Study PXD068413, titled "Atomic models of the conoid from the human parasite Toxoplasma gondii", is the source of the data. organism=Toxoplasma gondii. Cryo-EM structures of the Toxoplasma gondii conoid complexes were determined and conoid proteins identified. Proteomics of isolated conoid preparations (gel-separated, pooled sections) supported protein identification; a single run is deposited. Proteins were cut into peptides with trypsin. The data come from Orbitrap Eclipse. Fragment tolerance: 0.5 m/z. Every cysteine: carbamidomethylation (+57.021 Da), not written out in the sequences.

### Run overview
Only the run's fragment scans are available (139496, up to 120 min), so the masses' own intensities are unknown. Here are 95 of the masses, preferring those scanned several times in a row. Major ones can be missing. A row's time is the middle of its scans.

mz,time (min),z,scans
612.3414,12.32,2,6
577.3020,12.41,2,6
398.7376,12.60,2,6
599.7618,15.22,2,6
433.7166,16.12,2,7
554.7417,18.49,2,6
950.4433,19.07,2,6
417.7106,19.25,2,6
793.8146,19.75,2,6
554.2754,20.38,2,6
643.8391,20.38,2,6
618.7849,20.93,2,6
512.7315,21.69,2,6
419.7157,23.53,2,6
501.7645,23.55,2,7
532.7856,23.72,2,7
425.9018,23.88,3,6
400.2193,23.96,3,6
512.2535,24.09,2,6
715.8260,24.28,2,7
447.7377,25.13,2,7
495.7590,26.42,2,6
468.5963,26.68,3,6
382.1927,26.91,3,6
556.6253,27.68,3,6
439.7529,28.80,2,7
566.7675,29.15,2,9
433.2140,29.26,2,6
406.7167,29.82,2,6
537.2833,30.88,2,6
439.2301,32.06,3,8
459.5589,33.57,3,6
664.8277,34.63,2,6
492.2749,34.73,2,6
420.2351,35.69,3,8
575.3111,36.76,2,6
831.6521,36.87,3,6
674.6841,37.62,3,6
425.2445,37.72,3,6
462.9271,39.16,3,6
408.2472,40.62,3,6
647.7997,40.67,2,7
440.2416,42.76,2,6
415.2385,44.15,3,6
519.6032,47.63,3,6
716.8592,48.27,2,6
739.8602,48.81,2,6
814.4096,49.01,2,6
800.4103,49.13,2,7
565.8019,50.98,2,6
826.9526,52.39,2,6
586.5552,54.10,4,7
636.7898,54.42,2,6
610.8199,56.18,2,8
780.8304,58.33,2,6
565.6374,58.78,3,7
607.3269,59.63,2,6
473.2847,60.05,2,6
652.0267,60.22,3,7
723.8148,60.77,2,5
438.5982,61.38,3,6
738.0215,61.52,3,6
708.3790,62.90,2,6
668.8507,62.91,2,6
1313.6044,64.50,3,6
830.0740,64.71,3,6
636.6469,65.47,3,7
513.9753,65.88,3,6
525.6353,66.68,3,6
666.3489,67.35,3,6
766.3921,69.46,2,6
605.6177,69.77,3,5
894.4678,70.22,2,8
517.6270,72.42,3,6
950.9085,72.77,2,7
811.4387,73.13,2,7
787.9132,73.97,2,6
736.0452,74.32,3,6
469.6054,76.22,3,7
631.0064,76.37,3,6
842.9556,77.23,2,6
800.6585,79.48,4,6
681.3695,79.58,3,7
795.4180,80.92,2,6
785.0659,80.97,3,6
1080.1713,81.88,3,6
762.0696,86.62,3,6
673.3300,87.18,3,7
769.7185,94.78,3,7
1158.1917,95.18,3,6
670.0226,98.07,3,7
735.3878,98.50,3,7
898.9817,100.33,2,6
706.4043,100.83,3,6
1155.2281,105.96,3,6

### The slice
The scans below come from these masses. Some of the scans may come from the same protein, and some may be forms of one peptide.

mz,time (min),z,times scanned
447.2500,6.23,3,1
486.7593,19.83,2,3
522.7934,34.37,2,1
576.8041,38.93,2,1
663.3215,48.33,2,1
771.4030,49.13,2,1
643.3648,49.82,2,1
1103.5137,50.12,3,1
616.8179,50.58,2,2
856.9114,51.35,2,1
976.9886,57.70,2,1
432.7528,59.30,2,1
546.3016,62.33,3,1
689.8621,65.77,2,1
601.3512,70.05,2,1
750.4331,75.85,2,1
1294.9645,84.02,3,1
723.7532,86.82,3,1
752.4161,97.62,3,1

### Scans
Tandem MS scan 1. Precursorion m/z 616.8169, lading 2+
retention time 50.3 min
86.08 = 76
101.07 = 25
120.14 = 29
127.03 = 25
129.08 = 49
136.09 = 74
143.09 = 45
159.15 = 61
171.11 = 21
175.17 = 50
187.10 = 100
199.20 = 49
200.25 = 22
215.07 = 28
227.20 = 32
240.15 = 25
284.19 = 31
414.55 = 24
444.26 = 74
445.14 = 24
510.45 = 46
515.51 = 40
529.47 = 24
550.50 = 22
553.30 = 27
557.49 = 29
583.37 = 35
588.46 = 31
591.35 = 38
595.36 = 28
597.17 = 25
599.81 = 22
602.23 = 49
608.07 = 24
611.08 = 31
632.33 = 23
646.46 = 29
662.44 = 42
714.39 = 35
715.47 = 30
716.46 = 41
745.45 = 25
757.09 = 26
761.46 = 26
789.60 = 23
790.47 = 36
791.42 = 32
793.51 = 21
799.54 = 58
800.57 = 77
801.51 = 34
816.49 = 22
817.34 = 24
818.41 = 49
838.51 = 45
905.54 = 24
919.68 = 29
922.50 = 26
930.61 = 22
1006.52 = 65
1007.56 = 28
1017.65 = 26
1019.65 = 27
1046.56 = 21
Putative IDs:
1) LLTDQAFPGDR, probability 99%
Labelled peaks: 175.17 is y1+; 444.26 is y4+; 591.35 is y5+; 662.44 is y6+; 790.47 is y7+; 905.54 is y8+; 1006.52 is y9+; 227.20 is b2+; 789.60 is b7+; 553.30 is b5-H2O+; 199.20 is a2+; 761.46 is a7+; 608.07 is precursor-H2O++; 120.14 is imm(F); 445.14 is y4+ isotope; 1007.56 is y9+ isotope

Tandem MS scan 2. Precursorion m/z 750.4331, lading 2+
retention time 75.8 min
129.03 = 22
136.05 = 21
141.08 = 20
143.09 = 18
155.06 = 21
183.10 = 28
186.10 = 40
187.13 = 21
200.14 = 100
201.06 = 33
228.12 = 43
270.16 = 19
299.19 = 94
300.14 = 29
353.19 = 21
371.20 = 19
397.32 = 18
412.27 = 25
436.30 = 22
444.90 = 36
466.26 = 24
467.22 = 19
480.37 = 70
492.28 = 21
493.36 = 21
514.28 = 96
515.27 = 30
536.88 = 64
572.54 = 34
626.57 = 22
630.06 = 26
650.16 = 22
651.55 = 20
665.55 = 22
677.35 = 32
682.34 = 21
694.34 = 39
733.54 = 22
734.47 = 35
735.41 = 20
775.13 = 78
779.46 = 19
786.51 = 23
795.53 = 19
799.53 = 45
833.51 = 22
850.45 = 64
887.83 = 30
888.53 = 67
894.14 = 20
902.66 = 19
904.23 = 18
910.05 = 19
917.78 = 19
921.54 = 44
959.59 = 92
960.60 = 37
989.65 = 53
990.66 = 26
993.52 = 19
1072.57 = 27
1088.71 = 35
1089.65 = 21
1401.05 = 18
Putative IDs:
1) ANLLVGVVGYPNVGK, probability 99%
Labelled peaks: 514.28 is y5+; 677.35 is y6+; 734.47 is y7+; 833.51 is y8+; 989.65 is y10+; 1088.71 is y11+; 186.10 is b2+; 299.19 is b3+; 412.27 is b4+; 129.03 is y1-H2O+; 493.36 is b5-H2O+; 795.53 is a9+; 136.05 is imm(Y); 515.27 is y5+ isotope; 735.41 is y7+ isotope; 990.66 is y10+ isotope; 1089.65 is y11+ isotope

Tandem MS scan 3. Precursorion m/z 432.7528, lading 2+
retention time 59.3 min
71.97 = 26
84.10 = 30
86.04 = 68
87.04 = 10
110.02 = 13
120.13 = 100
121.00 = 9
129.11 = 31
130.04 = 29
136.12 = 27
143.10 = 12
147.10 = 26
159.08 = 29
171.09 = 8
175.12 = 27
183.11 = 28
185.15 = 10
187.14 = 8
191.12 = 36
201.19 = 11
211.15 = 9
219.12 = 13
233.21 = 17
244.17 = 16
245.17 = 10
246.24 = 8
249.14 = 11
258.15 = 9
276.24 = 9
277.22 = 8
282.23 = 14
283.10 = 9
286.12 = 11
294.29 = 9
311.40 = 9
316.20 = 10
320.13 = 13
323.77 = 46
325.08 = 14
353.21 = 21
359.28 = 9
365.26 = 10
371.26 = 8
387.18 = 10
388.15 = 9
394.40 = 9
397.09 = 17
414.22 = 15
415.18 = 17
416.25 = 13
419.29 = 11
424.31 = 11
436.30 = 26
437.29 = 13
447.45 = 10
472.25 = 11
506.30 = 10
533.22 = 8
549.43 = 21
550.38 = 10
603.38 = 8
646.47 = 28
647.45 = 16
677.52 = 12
Putative IDs:
1) FAPLAAFK, probability 99%
Labelled peaks: 147.10 is y1+; 294.29 is y2+; 365.26 is y3+; 436.30 is y4+; 549.43 is y5+; 646.47 is y6+; 323.77 is y6++; 219.12 is b2+; 316.20 is b3+; 129.11 is y1-H2O+; 276.24 is y2-H2O+; 201.19 is b2-H2O+; 191.12 is a2+; 86.04 is imm(L/I); 550.38 is y5+ isotope

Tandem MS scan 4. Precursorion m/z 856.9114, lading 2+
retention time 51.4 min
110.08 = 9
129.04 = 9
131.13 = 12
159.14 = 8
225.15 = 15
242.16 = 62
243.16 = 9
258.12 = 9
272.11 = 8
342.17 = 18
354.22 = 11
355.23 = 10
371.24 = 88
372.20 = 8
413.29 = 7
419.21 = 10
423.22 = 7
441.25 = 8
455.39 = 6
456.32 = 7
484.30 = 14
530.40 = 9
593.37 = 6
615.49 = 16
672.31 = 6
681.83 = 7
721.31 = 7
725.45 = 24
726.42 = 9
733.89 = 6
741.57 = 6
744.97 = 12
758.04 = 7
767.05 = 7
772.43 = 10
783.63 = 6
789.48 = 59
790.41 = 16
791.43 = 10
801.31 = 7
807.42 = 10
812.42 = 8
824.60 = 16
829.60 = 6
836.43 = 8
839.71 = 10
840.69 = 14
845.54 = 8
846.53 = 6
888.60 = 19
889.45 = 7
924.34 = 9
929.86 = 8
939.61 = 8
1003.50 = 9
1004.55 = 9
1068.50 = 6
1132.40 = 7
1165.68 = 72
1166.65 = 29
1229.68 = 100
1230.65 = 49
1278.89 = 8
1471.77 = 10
Putative IDs:
1) LQELPEDVPTGDM(ox)PR, probability 99%
Labelled peaks: 272.11 is y2+; 419.21 is y3+; 789.48 is y7+; 888.60 is y8+; 1003.50 is y9+; 1132.40 is y10+; 1229.68 is y11+; 615.49 is y11++; 1471.77 is y13+; 242.16 is b2+; 371.24 is b3+; 484.30 is b4+; 924.34 is b8+; 772.43 is y7-NH3+; 225.15 is b2-NH3+; 354.22 is b3-NH3+; 807.42 is b7-H2O+; 456.32 is a4+; 372.20 is b3+ isotope; 790.41 is y7+ isotope; 889.45 is y8+ isotope; 1230.65 is y11+ isotope

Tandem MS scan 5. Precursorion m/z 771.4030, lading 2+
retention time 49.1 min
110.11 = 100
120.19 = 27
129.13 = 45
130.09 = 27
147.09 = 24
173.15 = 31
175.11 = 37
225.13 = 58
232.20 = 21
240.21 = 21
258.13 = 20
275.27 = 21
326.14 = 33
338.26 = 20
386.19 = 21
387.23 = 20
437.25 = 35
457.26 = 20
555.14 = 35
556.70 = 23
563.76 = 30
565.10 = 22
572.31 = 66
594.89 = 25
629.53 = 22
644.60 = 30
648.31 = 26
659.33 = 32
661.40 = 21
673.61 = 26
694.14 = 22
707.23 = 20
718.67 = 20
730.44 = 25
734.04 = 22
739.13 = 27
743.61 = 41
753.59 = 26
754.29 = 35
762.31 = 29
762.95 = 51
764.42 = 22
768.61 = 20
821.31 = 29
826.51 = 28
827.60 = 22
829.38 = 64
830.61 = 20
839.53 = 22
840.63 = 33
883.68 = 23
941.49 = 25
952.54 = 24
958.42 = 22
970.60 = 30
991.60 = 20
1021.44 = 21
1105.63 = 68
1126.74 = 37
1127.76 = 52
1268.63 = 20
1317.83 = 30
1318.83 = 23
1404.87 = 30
Putative IDs:
1) HSLVFEGLSPAEQK, probability 99%
Labelled peaks: 147.09 is y1+; 275.27 is y2+; 572.31 is y5+; 659.33 is y6+; 829.38 is y8+; 958.42 is y9+; 1105.63 is y10+; 1317.83 is y12+; 1404.87 is y13+; 225.13 is b2+; 338.26 is b3+; 437.25 is b4+; 970.60 is b9+; 129.13 is y1-H2O+; 258.13 is y2-NH3+; 386.19 is y3-H2O+; 457.26 is y4-H2O+; 941.49 is y9-NH3+; 952.54 is b9-H2O+; 762.31 is precursor-H2O++; 120.19 is imm(F); 1318.83 is y12+ isotope

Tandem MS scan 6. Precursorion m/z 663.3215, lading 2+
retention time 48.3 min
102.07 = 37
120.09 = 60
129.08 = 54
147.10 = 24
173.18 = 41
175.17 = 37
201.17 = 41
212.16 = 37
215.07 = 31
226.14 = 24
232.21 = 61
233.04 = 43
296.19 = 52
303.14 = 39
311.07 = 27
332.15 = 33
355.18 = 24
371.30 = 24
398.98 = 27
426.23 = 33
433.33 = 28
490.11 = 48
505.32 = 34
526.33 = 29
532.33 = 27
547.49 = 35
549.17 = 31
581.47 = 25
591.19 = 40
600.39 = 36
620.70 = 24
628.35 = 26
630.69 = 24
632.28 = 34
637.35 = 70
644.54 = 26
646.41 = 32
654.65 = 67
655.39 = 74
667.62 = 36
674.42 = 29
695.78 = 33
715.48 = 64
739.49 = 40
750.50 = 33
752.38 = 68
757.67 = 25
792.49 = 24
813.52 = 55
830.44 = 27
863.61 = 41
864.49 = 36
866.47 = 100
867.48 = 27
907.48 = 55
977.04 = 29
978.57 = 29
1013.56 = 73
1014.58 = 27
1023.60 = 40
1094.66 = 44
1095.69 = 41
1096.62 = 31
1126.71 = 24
Putative IDs:
1) ACACLLFGGTQK, probability 99%
Labelled peaks: 147.10 is y1+; 433.33 is y4+; 637.35 is y6+; 750.50 is y7+; 863.61 is y8+; 1023.60 is y9+; 1094.66 is y10+; 232.21 is b2+; 303.14 is b3+; 654.65 is precursor-H2O++; 120.09 is imm(F)

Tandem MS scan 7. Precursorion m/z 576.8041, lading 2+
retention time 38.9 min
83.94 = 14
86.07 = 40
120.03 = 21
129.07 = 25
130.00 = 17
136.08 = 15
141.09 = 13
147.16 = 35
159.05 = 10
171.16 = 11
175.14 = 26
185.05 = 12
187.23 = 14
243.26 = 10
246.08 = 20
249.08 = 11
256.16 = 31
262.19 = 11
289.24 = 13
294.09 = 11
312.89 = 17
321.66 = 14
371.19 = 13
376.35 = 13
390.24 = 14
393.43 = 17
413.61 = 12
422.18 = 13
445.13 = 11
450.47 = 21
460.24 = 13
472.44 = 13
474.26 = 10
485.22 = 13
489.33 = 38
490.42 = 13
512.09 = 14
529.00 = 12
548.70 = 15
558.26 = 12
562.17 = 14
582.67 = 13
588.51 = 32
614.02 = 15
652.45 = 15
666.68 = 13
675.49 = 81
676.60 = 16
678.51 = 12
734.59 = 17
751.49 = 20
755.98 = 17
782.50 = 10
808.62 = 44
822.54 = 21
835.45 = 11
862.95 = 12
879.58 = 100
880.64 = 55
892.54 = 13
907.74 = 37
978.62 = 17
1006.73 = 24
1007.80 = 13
Putative IDs:
1) SSVGFSVVQSR, probability 99%
Labelled peaks: 262.19 is y2+; 390.24 is y3+; 489.33 is y4+; 588.51 is y5+; 675.49 is y6+; 822.54 is y7+; 879.58 is y8+; 256.16 is b3-H2O+; 460.24 is b5-H2O+; 147.16 is a2+; 175.14 is b2+ or y1+; 978.62 is y9+ or b10+; 120.03 is imm(F); 490.42 is y4+ isotope; 676.60 is y6+ isotope; 880.64 is y8+ isotope

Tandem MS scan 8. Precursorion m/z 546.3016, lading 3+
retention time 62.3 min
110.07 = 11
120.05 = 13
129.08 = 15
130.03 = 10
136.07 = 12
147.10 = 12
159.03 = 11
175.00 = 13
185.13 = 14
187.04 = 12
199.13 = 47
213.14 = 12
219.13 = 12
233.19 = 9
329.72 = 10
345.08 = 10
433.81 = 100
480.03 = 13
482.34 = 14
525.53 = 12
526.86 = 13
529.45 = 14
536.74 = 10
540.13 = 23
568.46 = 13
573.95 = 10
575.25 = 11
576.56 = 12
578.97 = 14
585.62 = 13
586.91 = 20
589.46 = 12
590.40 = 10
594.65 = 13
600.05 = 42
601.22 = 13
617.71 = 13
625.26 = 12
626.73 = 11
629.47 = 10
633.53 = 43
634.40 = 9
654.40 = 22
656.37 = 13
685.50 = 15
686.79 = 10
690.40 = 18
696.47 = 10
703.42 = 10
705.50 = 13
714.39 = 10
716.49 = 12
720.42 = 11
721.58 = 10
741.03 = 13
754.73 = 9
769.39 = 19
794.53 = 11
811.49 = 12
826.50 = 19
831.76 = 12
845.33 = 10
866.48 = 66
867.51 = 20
Putative IDs:
1) Q(deam)LAASLALGGTAGRHGR, probability 40%
Labelled peaks: 175.00 is y1+; 811.49 is y8+; 526.86 is y11++; 754.73 is y16++; 656.37 is b7+; 769.39 is b8+; 826.50 is b9+; 703.42 is b15++; 110.07 is imm(H)

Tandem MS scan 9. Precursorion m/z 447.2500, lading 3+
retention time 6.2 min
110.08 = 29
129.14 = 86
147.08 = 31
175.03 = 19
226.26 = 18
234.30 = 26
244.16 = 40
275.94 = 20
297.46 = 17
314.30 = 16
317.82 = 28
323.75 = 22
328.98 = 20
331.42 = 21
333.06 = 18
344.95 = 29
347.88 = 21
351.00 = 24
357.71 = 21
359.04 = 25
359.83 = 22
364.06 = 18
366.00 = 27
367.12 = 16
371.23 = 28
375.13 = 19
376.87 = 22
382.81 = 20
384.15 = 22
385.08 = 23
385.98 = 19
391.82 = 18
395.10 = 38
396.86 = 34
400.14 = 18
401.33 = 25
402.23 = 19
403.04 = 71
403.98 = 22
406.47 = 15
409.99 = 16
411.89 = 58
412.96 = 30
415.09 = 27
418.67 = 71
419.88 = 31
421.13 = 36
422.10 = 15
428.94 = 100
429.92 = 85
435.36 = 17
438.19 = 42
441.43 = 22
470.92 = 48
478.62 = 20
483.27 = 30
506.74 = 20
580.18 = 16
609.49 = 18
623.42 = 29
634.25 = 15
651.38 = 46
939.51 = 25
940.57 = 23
Putative IDs: unidentified

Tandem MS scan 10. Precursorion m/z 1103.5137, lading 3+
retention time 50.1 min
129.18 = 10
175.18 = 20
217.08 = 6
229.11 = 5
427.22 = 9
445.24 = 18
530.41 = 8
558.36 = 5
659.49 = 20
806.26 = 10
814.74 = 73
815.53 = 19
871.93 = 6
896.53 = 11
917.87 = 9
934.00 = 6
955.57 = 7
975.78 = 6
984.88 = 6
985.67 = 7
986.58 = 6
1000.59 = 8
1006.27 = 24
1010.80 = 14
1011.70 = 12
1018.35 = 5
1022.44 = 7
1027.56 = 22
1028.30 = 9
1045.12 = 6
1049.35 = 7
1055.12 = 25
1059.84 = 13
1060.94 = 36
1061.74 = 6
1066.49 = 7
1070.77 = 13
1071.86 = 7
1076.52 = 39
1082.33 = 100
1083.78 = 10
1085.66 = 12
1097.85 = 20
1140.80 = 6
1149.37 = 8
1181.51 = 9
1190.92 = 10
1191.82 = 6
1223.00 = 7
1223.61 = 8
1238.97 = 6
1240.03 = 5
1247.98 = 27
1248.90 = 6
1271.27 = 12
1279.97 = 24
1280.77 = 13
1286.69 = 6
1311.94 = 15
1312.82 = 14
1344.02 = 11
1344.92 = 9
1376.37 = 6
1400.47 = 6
Putative IDs:
1) VSSSSSAPASAAGETCLEREGVNLGDQGGSRDR selected as M+1, probability 50%
Labelled peaks: 1018.35 is b21++; 1181.51 is b24++; 985.67 is b12-H2O+; 975.78 is a12+; 1060.94 is y10+ or b13+

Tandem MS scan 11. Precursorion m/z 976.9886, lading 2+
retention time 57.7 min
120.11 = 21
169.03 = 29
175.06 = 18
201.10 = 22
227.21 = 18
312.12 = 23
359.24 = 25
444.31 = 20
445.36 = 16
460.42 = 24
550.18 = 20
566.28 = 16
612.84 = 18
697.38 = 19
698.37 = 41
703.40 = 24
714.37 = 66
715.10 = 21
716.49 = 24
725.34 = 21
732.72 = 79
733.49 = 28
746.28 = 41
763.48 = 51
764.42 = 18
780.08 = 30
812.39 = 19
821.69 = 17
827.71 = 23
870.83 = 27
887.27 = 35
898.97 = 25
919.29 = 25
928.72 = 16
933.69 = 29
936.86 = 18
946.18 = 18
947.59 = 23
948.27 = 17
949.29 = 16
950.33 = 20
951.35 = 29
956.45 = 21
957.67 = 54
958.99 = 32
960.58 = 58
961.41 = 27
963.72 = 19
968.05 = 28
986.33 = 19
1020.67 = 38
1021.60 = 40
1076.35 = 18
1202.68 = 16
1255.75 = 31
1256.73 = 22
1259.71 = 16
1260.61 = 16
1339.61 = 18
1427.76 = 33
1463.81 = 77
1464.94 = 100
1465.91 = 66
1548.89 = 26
Putative IDs:
1) LVSPQPAGADEALAGDGEVR selected as M+1, probability 65%
2) LVSPEPAGADEALAGDGEVR, probability 30%
Different peptides fit this precursor.
Labelled peaks (best match): 175.06 is y1+; 460.42 is y4+; 703.40 is y7+; 887.27 is y9+; 566.28 is y11++; 1202.68 is y12+; 1259.71 is y13+; 1427.76 is y15+; 714.37 is y15++; 821.69 is b9+

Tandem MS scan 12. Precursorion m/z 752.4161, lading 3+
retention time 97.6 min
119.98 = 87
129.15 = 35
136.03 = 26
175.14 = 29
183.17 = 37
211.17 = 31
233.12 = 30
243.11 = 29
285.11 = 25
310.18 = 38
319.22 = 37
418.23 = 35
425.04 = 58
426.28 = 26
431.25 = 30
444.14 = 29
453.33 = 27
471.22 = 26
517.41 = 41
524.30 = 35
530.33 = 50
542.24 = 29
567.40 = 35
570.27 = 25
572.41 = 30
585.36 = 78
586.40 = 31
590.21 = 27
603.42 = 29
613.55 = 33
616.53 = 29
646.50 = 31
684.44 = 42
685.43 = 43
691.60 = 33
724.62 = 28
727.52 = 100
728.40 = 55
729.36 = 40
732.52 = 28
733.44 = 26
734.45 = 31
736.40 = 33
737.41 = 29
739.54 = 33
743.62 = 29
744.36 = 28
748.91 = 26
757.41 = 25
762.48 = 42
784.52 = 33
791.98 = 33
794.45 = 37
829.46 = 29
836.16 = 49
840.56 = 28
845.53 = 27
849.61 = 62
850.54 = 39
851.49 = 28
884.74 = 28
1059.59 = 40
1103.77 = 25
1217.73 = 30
Putative IDs:
1) AAAAAASAVPGTTLDFIPIVVN(deam)GK, probability 80%
Labelled peaks: 319.22 is y3+; 418.23 is y4+; 517.41 is y5+; 727.52 is y7+; 840.56 is y8+; 836.16 is y16++; 285.11 is b4+; 585.36 is b8+; 684.44 is b9+; 129.15 is y1-H2O+; 119.98 is imm(F); 586.40 is b8+ isotope; 728.40 is y7+ isotope

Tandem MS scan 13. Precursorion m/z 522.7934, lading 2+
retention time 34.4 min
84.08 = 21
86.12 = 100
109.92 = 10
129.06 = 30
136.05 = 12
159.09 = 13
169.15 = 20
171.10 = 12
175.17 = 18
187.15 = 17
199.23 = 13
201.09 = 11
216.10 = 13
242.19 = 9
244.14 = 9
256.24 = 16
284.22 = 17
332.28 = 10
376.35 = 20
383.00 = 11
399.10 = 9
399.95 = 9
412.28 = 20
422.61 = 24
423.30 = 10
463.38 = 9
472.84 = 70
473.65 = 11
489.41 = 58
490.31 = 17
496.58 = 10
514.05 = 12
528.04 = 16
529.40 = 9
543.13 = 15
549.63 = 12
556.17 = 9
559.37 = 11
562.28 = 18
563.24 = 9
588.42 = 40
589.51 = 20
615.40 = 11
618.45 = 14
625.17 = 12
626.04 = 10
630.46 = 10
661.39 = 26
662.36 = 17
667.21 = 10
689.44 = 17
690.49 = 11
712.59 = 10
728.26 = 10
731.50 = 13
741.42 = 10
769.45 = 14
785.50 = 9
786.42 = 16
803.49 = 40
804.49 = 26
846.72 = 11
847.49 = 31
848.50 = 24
Putative IDs:
1) AGINTVLNSR, probability 98%
Labelled peaks: 175.17 is y1+; 376.35 is y3+; 489.41 is y4+; 588.42 is y5+; 689.44 is y6+; 803.49 is y7+; 129.06 is b2+; 242.19 is b3+; 244.14 is y2-H2O+; 785.50 is y7-H2O+; 786.42 is y7-NH3+; 514.05 is precursor-H2O++; 86.12 is imm(L/I); 490.31 is y4+ isotope; 589.51 is y5+ isotope; 804.49 is y7+ isotope

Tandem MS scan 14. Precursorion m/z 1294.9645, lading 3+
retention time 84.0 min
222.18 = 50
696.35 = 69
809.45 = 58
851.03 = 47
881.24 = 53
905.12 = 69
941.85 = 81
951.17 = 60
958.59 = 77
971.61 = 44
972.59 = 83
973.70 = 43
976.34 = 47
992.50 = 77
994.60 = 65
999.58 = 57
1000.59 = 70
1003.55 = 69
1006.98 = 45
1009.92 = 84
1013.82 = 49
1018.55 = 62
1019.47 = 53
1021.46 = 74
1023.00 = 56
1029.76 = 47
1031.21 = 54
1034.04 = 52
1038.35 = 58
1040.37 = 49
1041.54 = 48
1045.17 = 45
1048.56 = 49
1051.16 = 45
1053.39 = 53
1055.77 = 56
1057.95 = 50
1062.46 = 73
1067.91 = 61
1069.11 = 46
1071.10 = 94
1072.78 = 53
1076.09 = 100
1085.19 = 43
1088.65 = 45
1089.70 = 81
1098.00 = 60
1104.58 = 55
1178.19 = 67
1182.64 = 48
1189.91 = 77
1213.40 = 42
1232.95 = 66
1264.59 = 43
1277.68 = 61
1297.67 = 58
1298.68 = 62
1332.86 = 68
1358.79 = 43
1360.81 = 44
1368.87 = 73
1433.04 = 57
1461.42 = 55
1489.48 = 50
Putative IDs:
1) FLATQVENDEAAGASPFAYELTTQQQVYLHQQQR selected as M+1, probability 70%
Labelled peaks: 696.35 is y5+; 809.45 is y6+; 972.59 is y7+; 1067.91 is y17++; 1189.91 is y19++; 1232.95 is y20++; 1332.86 is y23++; 1433.04 is y25++; 1018.55 is b9+; 973.70 is y7+ isotope

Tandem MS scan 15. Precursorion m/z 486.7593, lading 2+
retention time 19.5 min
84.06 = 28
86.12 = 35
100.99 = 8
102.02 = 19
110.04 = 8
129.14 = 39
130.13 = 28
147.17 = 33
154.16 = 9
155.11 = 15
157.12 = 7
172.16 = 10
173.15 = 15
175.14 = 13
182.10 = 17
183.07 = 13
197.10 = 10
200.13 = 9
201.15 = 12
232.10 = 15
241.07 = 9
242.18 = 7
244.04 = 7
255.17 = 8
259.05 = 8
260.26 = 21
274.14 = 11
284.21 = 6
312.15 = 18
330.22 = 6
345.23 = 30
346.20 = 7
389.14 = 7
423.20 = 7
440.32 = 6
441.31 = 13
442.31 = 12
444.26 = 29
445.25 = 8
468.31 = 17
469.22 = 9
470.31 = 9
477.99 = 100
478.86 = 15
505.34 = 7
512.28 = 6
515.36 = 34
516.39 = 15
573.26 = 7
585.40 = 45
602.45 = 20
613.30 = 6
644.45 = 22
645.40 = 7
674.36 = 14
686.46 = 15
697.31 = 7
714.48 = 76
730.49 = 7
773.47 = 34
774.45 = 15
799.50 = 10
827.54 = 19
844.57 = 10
Putative IDs:
1) QAEEAVLGR, probability 99%
Labelled peaks: 175.14 is y1+; 232.10 is y2+; 345.23 is y3+; 444.26 is y4+; 515.36 is y5+; 644.45 is y6+; 773.47 is y7+; 844.57 is y8+; 200.13 is b2+; 157.12 is y1-H2O+; 182.10 is b2-H2O+; 312.15 is b3-NH3+; 440.32 is b4-H2O+; 512.28 is b5-NH3+; 172.16 is a2+; 477.99 is precursor-H2O++; 86.12 is imm(L/I); 445.25 is y4+ isotope; 516.39 is y5+ isotope; 645.40 is y6+ isotope; 774.45 is y7+ isotope

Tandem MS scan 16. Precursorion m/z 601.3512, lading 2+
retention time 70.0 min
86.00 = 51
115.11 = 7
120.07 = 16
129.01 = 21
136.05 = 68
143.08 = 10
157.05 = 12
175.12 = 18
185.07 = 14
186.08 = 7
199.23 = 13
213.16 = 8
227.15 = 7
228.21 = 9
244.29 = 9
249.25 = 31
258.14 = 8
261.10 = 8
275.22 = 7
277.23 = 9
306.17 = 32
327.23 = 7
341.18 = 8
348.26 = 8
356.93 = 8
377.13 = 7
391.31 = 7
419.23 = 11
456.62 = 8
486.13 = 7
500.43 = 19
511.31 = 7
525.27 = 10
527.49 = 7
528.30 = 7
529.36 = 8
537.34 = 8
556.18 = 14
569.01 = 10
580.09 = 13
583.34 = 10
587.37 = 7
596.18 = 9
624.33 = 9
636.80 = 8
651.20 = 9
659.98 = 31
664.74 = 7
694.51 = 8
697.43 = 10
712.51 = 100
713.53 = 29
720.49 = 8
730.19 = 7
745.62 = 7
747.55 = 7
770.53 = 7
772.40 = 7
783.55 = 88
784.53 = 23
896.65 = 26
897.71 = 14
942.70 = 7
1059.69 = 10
Putative IDs:
1) AAYIAPDLLVR, probability 99%
Labelled peaks: 175.12 is y1+; 500.43 is y4+; 712.51 is y6+; 356.93 is y6++; 783.55 is y7+; 896.65 is y8+; 1059.69 is y9+; 143.08 is b2+; 306.17 is b3+; 419.23 is b4+; 587.37 is b6+; 694.51 is y6-H2O+; 115.11 is a2+; 391.31 is a4+; 86.00 is imm(L/I); 136.05 is imm(Y); 713.53 is y6+ isotope; 784.53 is y7+ isotope; 897.71 is y8+ isotope

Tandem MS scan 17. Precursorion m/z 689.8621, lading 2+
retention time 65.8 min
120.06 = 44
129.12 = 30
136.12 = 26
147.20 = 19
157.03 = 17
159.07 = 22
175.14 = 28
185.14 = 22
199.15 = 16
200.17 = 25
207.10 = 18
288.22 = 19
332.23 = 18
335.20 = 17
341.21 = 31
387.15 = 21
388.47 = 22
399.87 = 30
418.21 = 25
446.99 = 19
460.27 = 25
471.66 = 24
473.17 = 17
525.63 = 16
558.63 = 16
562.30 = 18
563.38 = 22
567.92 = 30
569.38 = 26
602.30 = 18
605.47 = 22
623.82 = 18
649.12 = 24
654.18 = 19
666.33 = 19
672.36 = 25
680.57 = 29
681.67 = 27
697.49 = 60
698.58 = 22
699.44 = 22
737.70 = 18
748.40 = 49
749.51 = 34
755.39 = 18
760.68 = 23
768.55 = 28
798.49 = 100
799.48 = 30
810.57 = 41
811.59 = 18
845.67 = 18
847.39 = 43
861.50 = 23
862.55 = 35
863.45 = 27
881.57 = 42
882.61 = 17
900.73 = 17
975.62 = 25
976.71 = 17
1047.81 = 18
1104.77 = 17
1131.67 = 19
Putative IDs:
1) CSSYALGAPALLR, probability 99%
Labelled peaks: 175.14 is y1+; 288.22 is y2+; 569.38 is y5+; 697.49 is y7+; 810.57 is y8+; 881.57 is y9+; 1131.67 is y11+; 335.20 is b3+; 136.12 is imm(Y); 698.58 is y7+ isotope; 811.59 is y8+ isotope; 882.61 is y9+ isotope

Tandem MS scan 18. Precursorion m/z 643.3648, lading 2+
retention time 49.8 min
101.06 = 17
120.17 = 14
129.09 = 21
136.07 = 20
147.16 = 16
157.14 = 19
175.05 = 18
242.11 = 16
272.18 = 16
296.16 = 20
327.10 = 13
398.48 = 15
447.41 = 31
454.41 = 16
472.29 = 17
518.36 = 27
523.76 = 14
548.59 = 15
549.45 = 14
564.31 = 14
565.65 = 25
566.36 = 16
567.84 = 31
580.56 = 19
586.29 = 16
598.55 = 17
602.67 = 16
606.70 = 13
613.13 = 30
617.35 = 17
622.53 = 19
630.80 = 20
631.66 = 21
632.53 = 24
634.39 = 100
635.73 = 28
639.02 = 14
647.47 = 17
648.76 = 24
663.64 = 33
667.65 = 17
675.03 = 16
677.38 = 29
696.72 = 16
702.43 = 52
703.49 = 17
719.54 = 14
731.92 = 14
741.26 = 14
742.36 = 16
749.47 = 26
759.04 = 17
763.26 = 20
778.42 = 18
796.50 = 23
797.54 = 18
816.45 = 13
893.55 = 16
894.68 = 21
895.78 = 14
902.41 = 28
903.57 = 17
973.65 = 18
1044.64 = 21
Putative IDs:
1) QLAASLALGGTAGR, probability 99%
Labelled peaks: 175.05 is y1+; 518.36 is y6+; 702.43 is y8+; 902.41 is y10+; 973.65 is y11+; 1044.64 is y12+; 242.11 is b2+; 157.14 is y1-H2O+; 296.16 is b3-NH3+; 566.36 is b6-H2O+; 101.06 is a1+; 634.39 is precursor-H2O++; 703.49 is y8+ isotope; 903.57 is y10+ isotope

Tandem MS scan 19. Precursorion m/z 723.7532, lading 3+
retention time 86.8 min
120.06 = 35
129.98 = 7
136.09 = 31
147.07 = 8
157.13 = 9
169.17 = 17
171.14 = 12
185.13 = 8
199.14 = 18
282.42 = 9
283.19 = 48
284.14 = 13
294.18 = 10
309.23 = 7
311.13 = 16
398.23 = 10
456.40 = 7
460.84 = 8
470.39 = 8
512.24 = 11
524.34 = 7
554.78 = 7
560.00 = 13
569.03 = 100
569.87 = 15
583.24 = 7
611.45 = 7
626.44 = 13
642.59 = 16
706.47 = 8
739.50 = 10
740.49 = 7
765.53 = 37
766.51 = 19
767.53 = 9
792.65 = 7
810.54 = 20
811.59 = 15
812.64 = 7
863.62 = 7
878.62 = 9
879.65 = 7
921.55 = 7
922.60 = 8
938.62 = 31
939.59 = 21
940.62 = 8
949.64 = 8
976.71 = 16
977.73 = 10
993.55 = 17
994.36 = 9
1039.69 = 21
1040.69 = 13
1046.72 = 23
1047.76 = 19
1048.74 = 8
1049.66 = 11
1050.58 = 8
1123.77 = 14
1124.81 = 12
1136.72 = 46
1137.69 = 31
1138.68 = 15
Putative IDs:
1) ALPNRPLTLFPALPASSLYK, probability 99%
Labelled peaks: 147.07 is y1+; 765.53 is y7+; 878.62 is y8+; 949.64 is y9+; 1046.72 is y10+; 993.55 is y18++; 1049.66 is y19++; 185.13 is b2+; 282.42 is b3+; 863.62 is b8+; 976.71 is b9+; 1123.77 is b10+; 921.55 is b18-H2O++; 157.13 is a2+; 120.06 is imm(F); 136.09 is imm(Y); 766.51 is y7+ isotope; 977.73 is b9+ isotope; 1047.76 is y10+ isotope; 1124.81 is b10+ isotope

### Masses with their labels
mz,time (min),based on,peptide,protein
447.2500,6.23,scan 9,unassigned,-
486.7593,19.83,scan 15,QAEEAVLGR,DNA helicase (A0A125YSK8)
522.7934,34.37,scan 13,AGINTVLNSR,DNA helicase (A0A125YSK8)
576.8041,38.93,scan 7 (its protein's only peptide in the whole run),SSVGFSVVQSR,PRELI family protein (S8GT35) (rests on one peptide)
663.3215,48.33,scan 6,ACACLLFGGTQK,DNA helicase (A0A125YSK8)
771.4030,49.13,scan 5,HSLVFEGLSPAEQK,DNA helicase (A0A125YSK8)
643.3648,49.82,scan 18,QLAASLALGGTAGR,DNA helicase (A0A125YSK8)
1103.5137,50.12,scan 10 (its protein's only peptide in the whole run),VSSSSSAPASAAGETCLEREGVNLGDQGGSRDR selected as M+1 (uncertain),"Uncharacterized protein (S8F2P4), if the peptide is right (rests on one peptide)"
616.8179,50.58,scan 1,LLTDQAFPGDR,DNA helicase (A0A125YSK8)
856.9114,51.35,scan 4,LQELPEDVPTGDM(ox)PR,DNA helicase (A0A125YSK8)
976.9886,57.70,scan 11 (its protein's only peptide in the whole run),LVSPQPAGADEALAGDGEVR selected as M+1 (uncertain),"Uncharacterized protein (S8F2P4), if the peptide is right (rests on one peptide)"
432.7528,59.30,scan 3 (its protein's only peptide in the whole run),FAPLAAFK,"Notchless, putative (S8G472) (rests on one peptide)"
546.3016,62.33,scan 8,Q(deam)LAASLALGGTAGRHGR (only a guess),"DNA helicase (A0A125YSK8), if the peptide is right"
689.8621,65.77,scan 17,CSSYALGAPALLR,GNL3L/Grn1 GTPase (S8GNG8)
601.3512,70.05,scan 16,AAYIAPDLLVR,Nitric-oxide synthase (S8GCB5)
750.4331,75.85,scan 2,ANLLVGVVGYPNVGK,GNL3L/Grn1 GTPase (S8GNG8)
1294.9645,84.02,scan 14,FLATQVENDEAAGASPFAYELTTQQQVYLHQQQR selected as M+1 (uncertain),"GNL3L/Grn1 GTPase (S8GNG8), if the peptide is right"
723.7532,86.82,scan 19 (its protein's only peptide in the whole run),ALPNRPLTLFPALPASSLYK,Transmembrane protein (S8F1T1) (rests on one peptide)
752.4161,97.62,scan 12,AAAAAASAVPGTTLDFIPIVVN(deam)GK (uncertain),"Nitric-oxide synthase (S8GCB5), if the peptide is right"

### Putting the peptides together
- Scans 1, 4, 5, 6, 13, 15 and 18: 7 peptides of DNA helicase (TGME49_243920, A0A125YSK8). These scans cover residues 144-157, 294-308, 317-327, 418-429, 537-546, 719-732 and 736-744 of its 794 residues. Scan 8 may belong here too.
- Scans 2 and 17: 2 peptides of GNL3L/Grn1 GTPase (TGME49_203490, S8GNG8). These scans cover residues 283-295 and 332-346 of its 702 residues. Scan 14 may belong here too.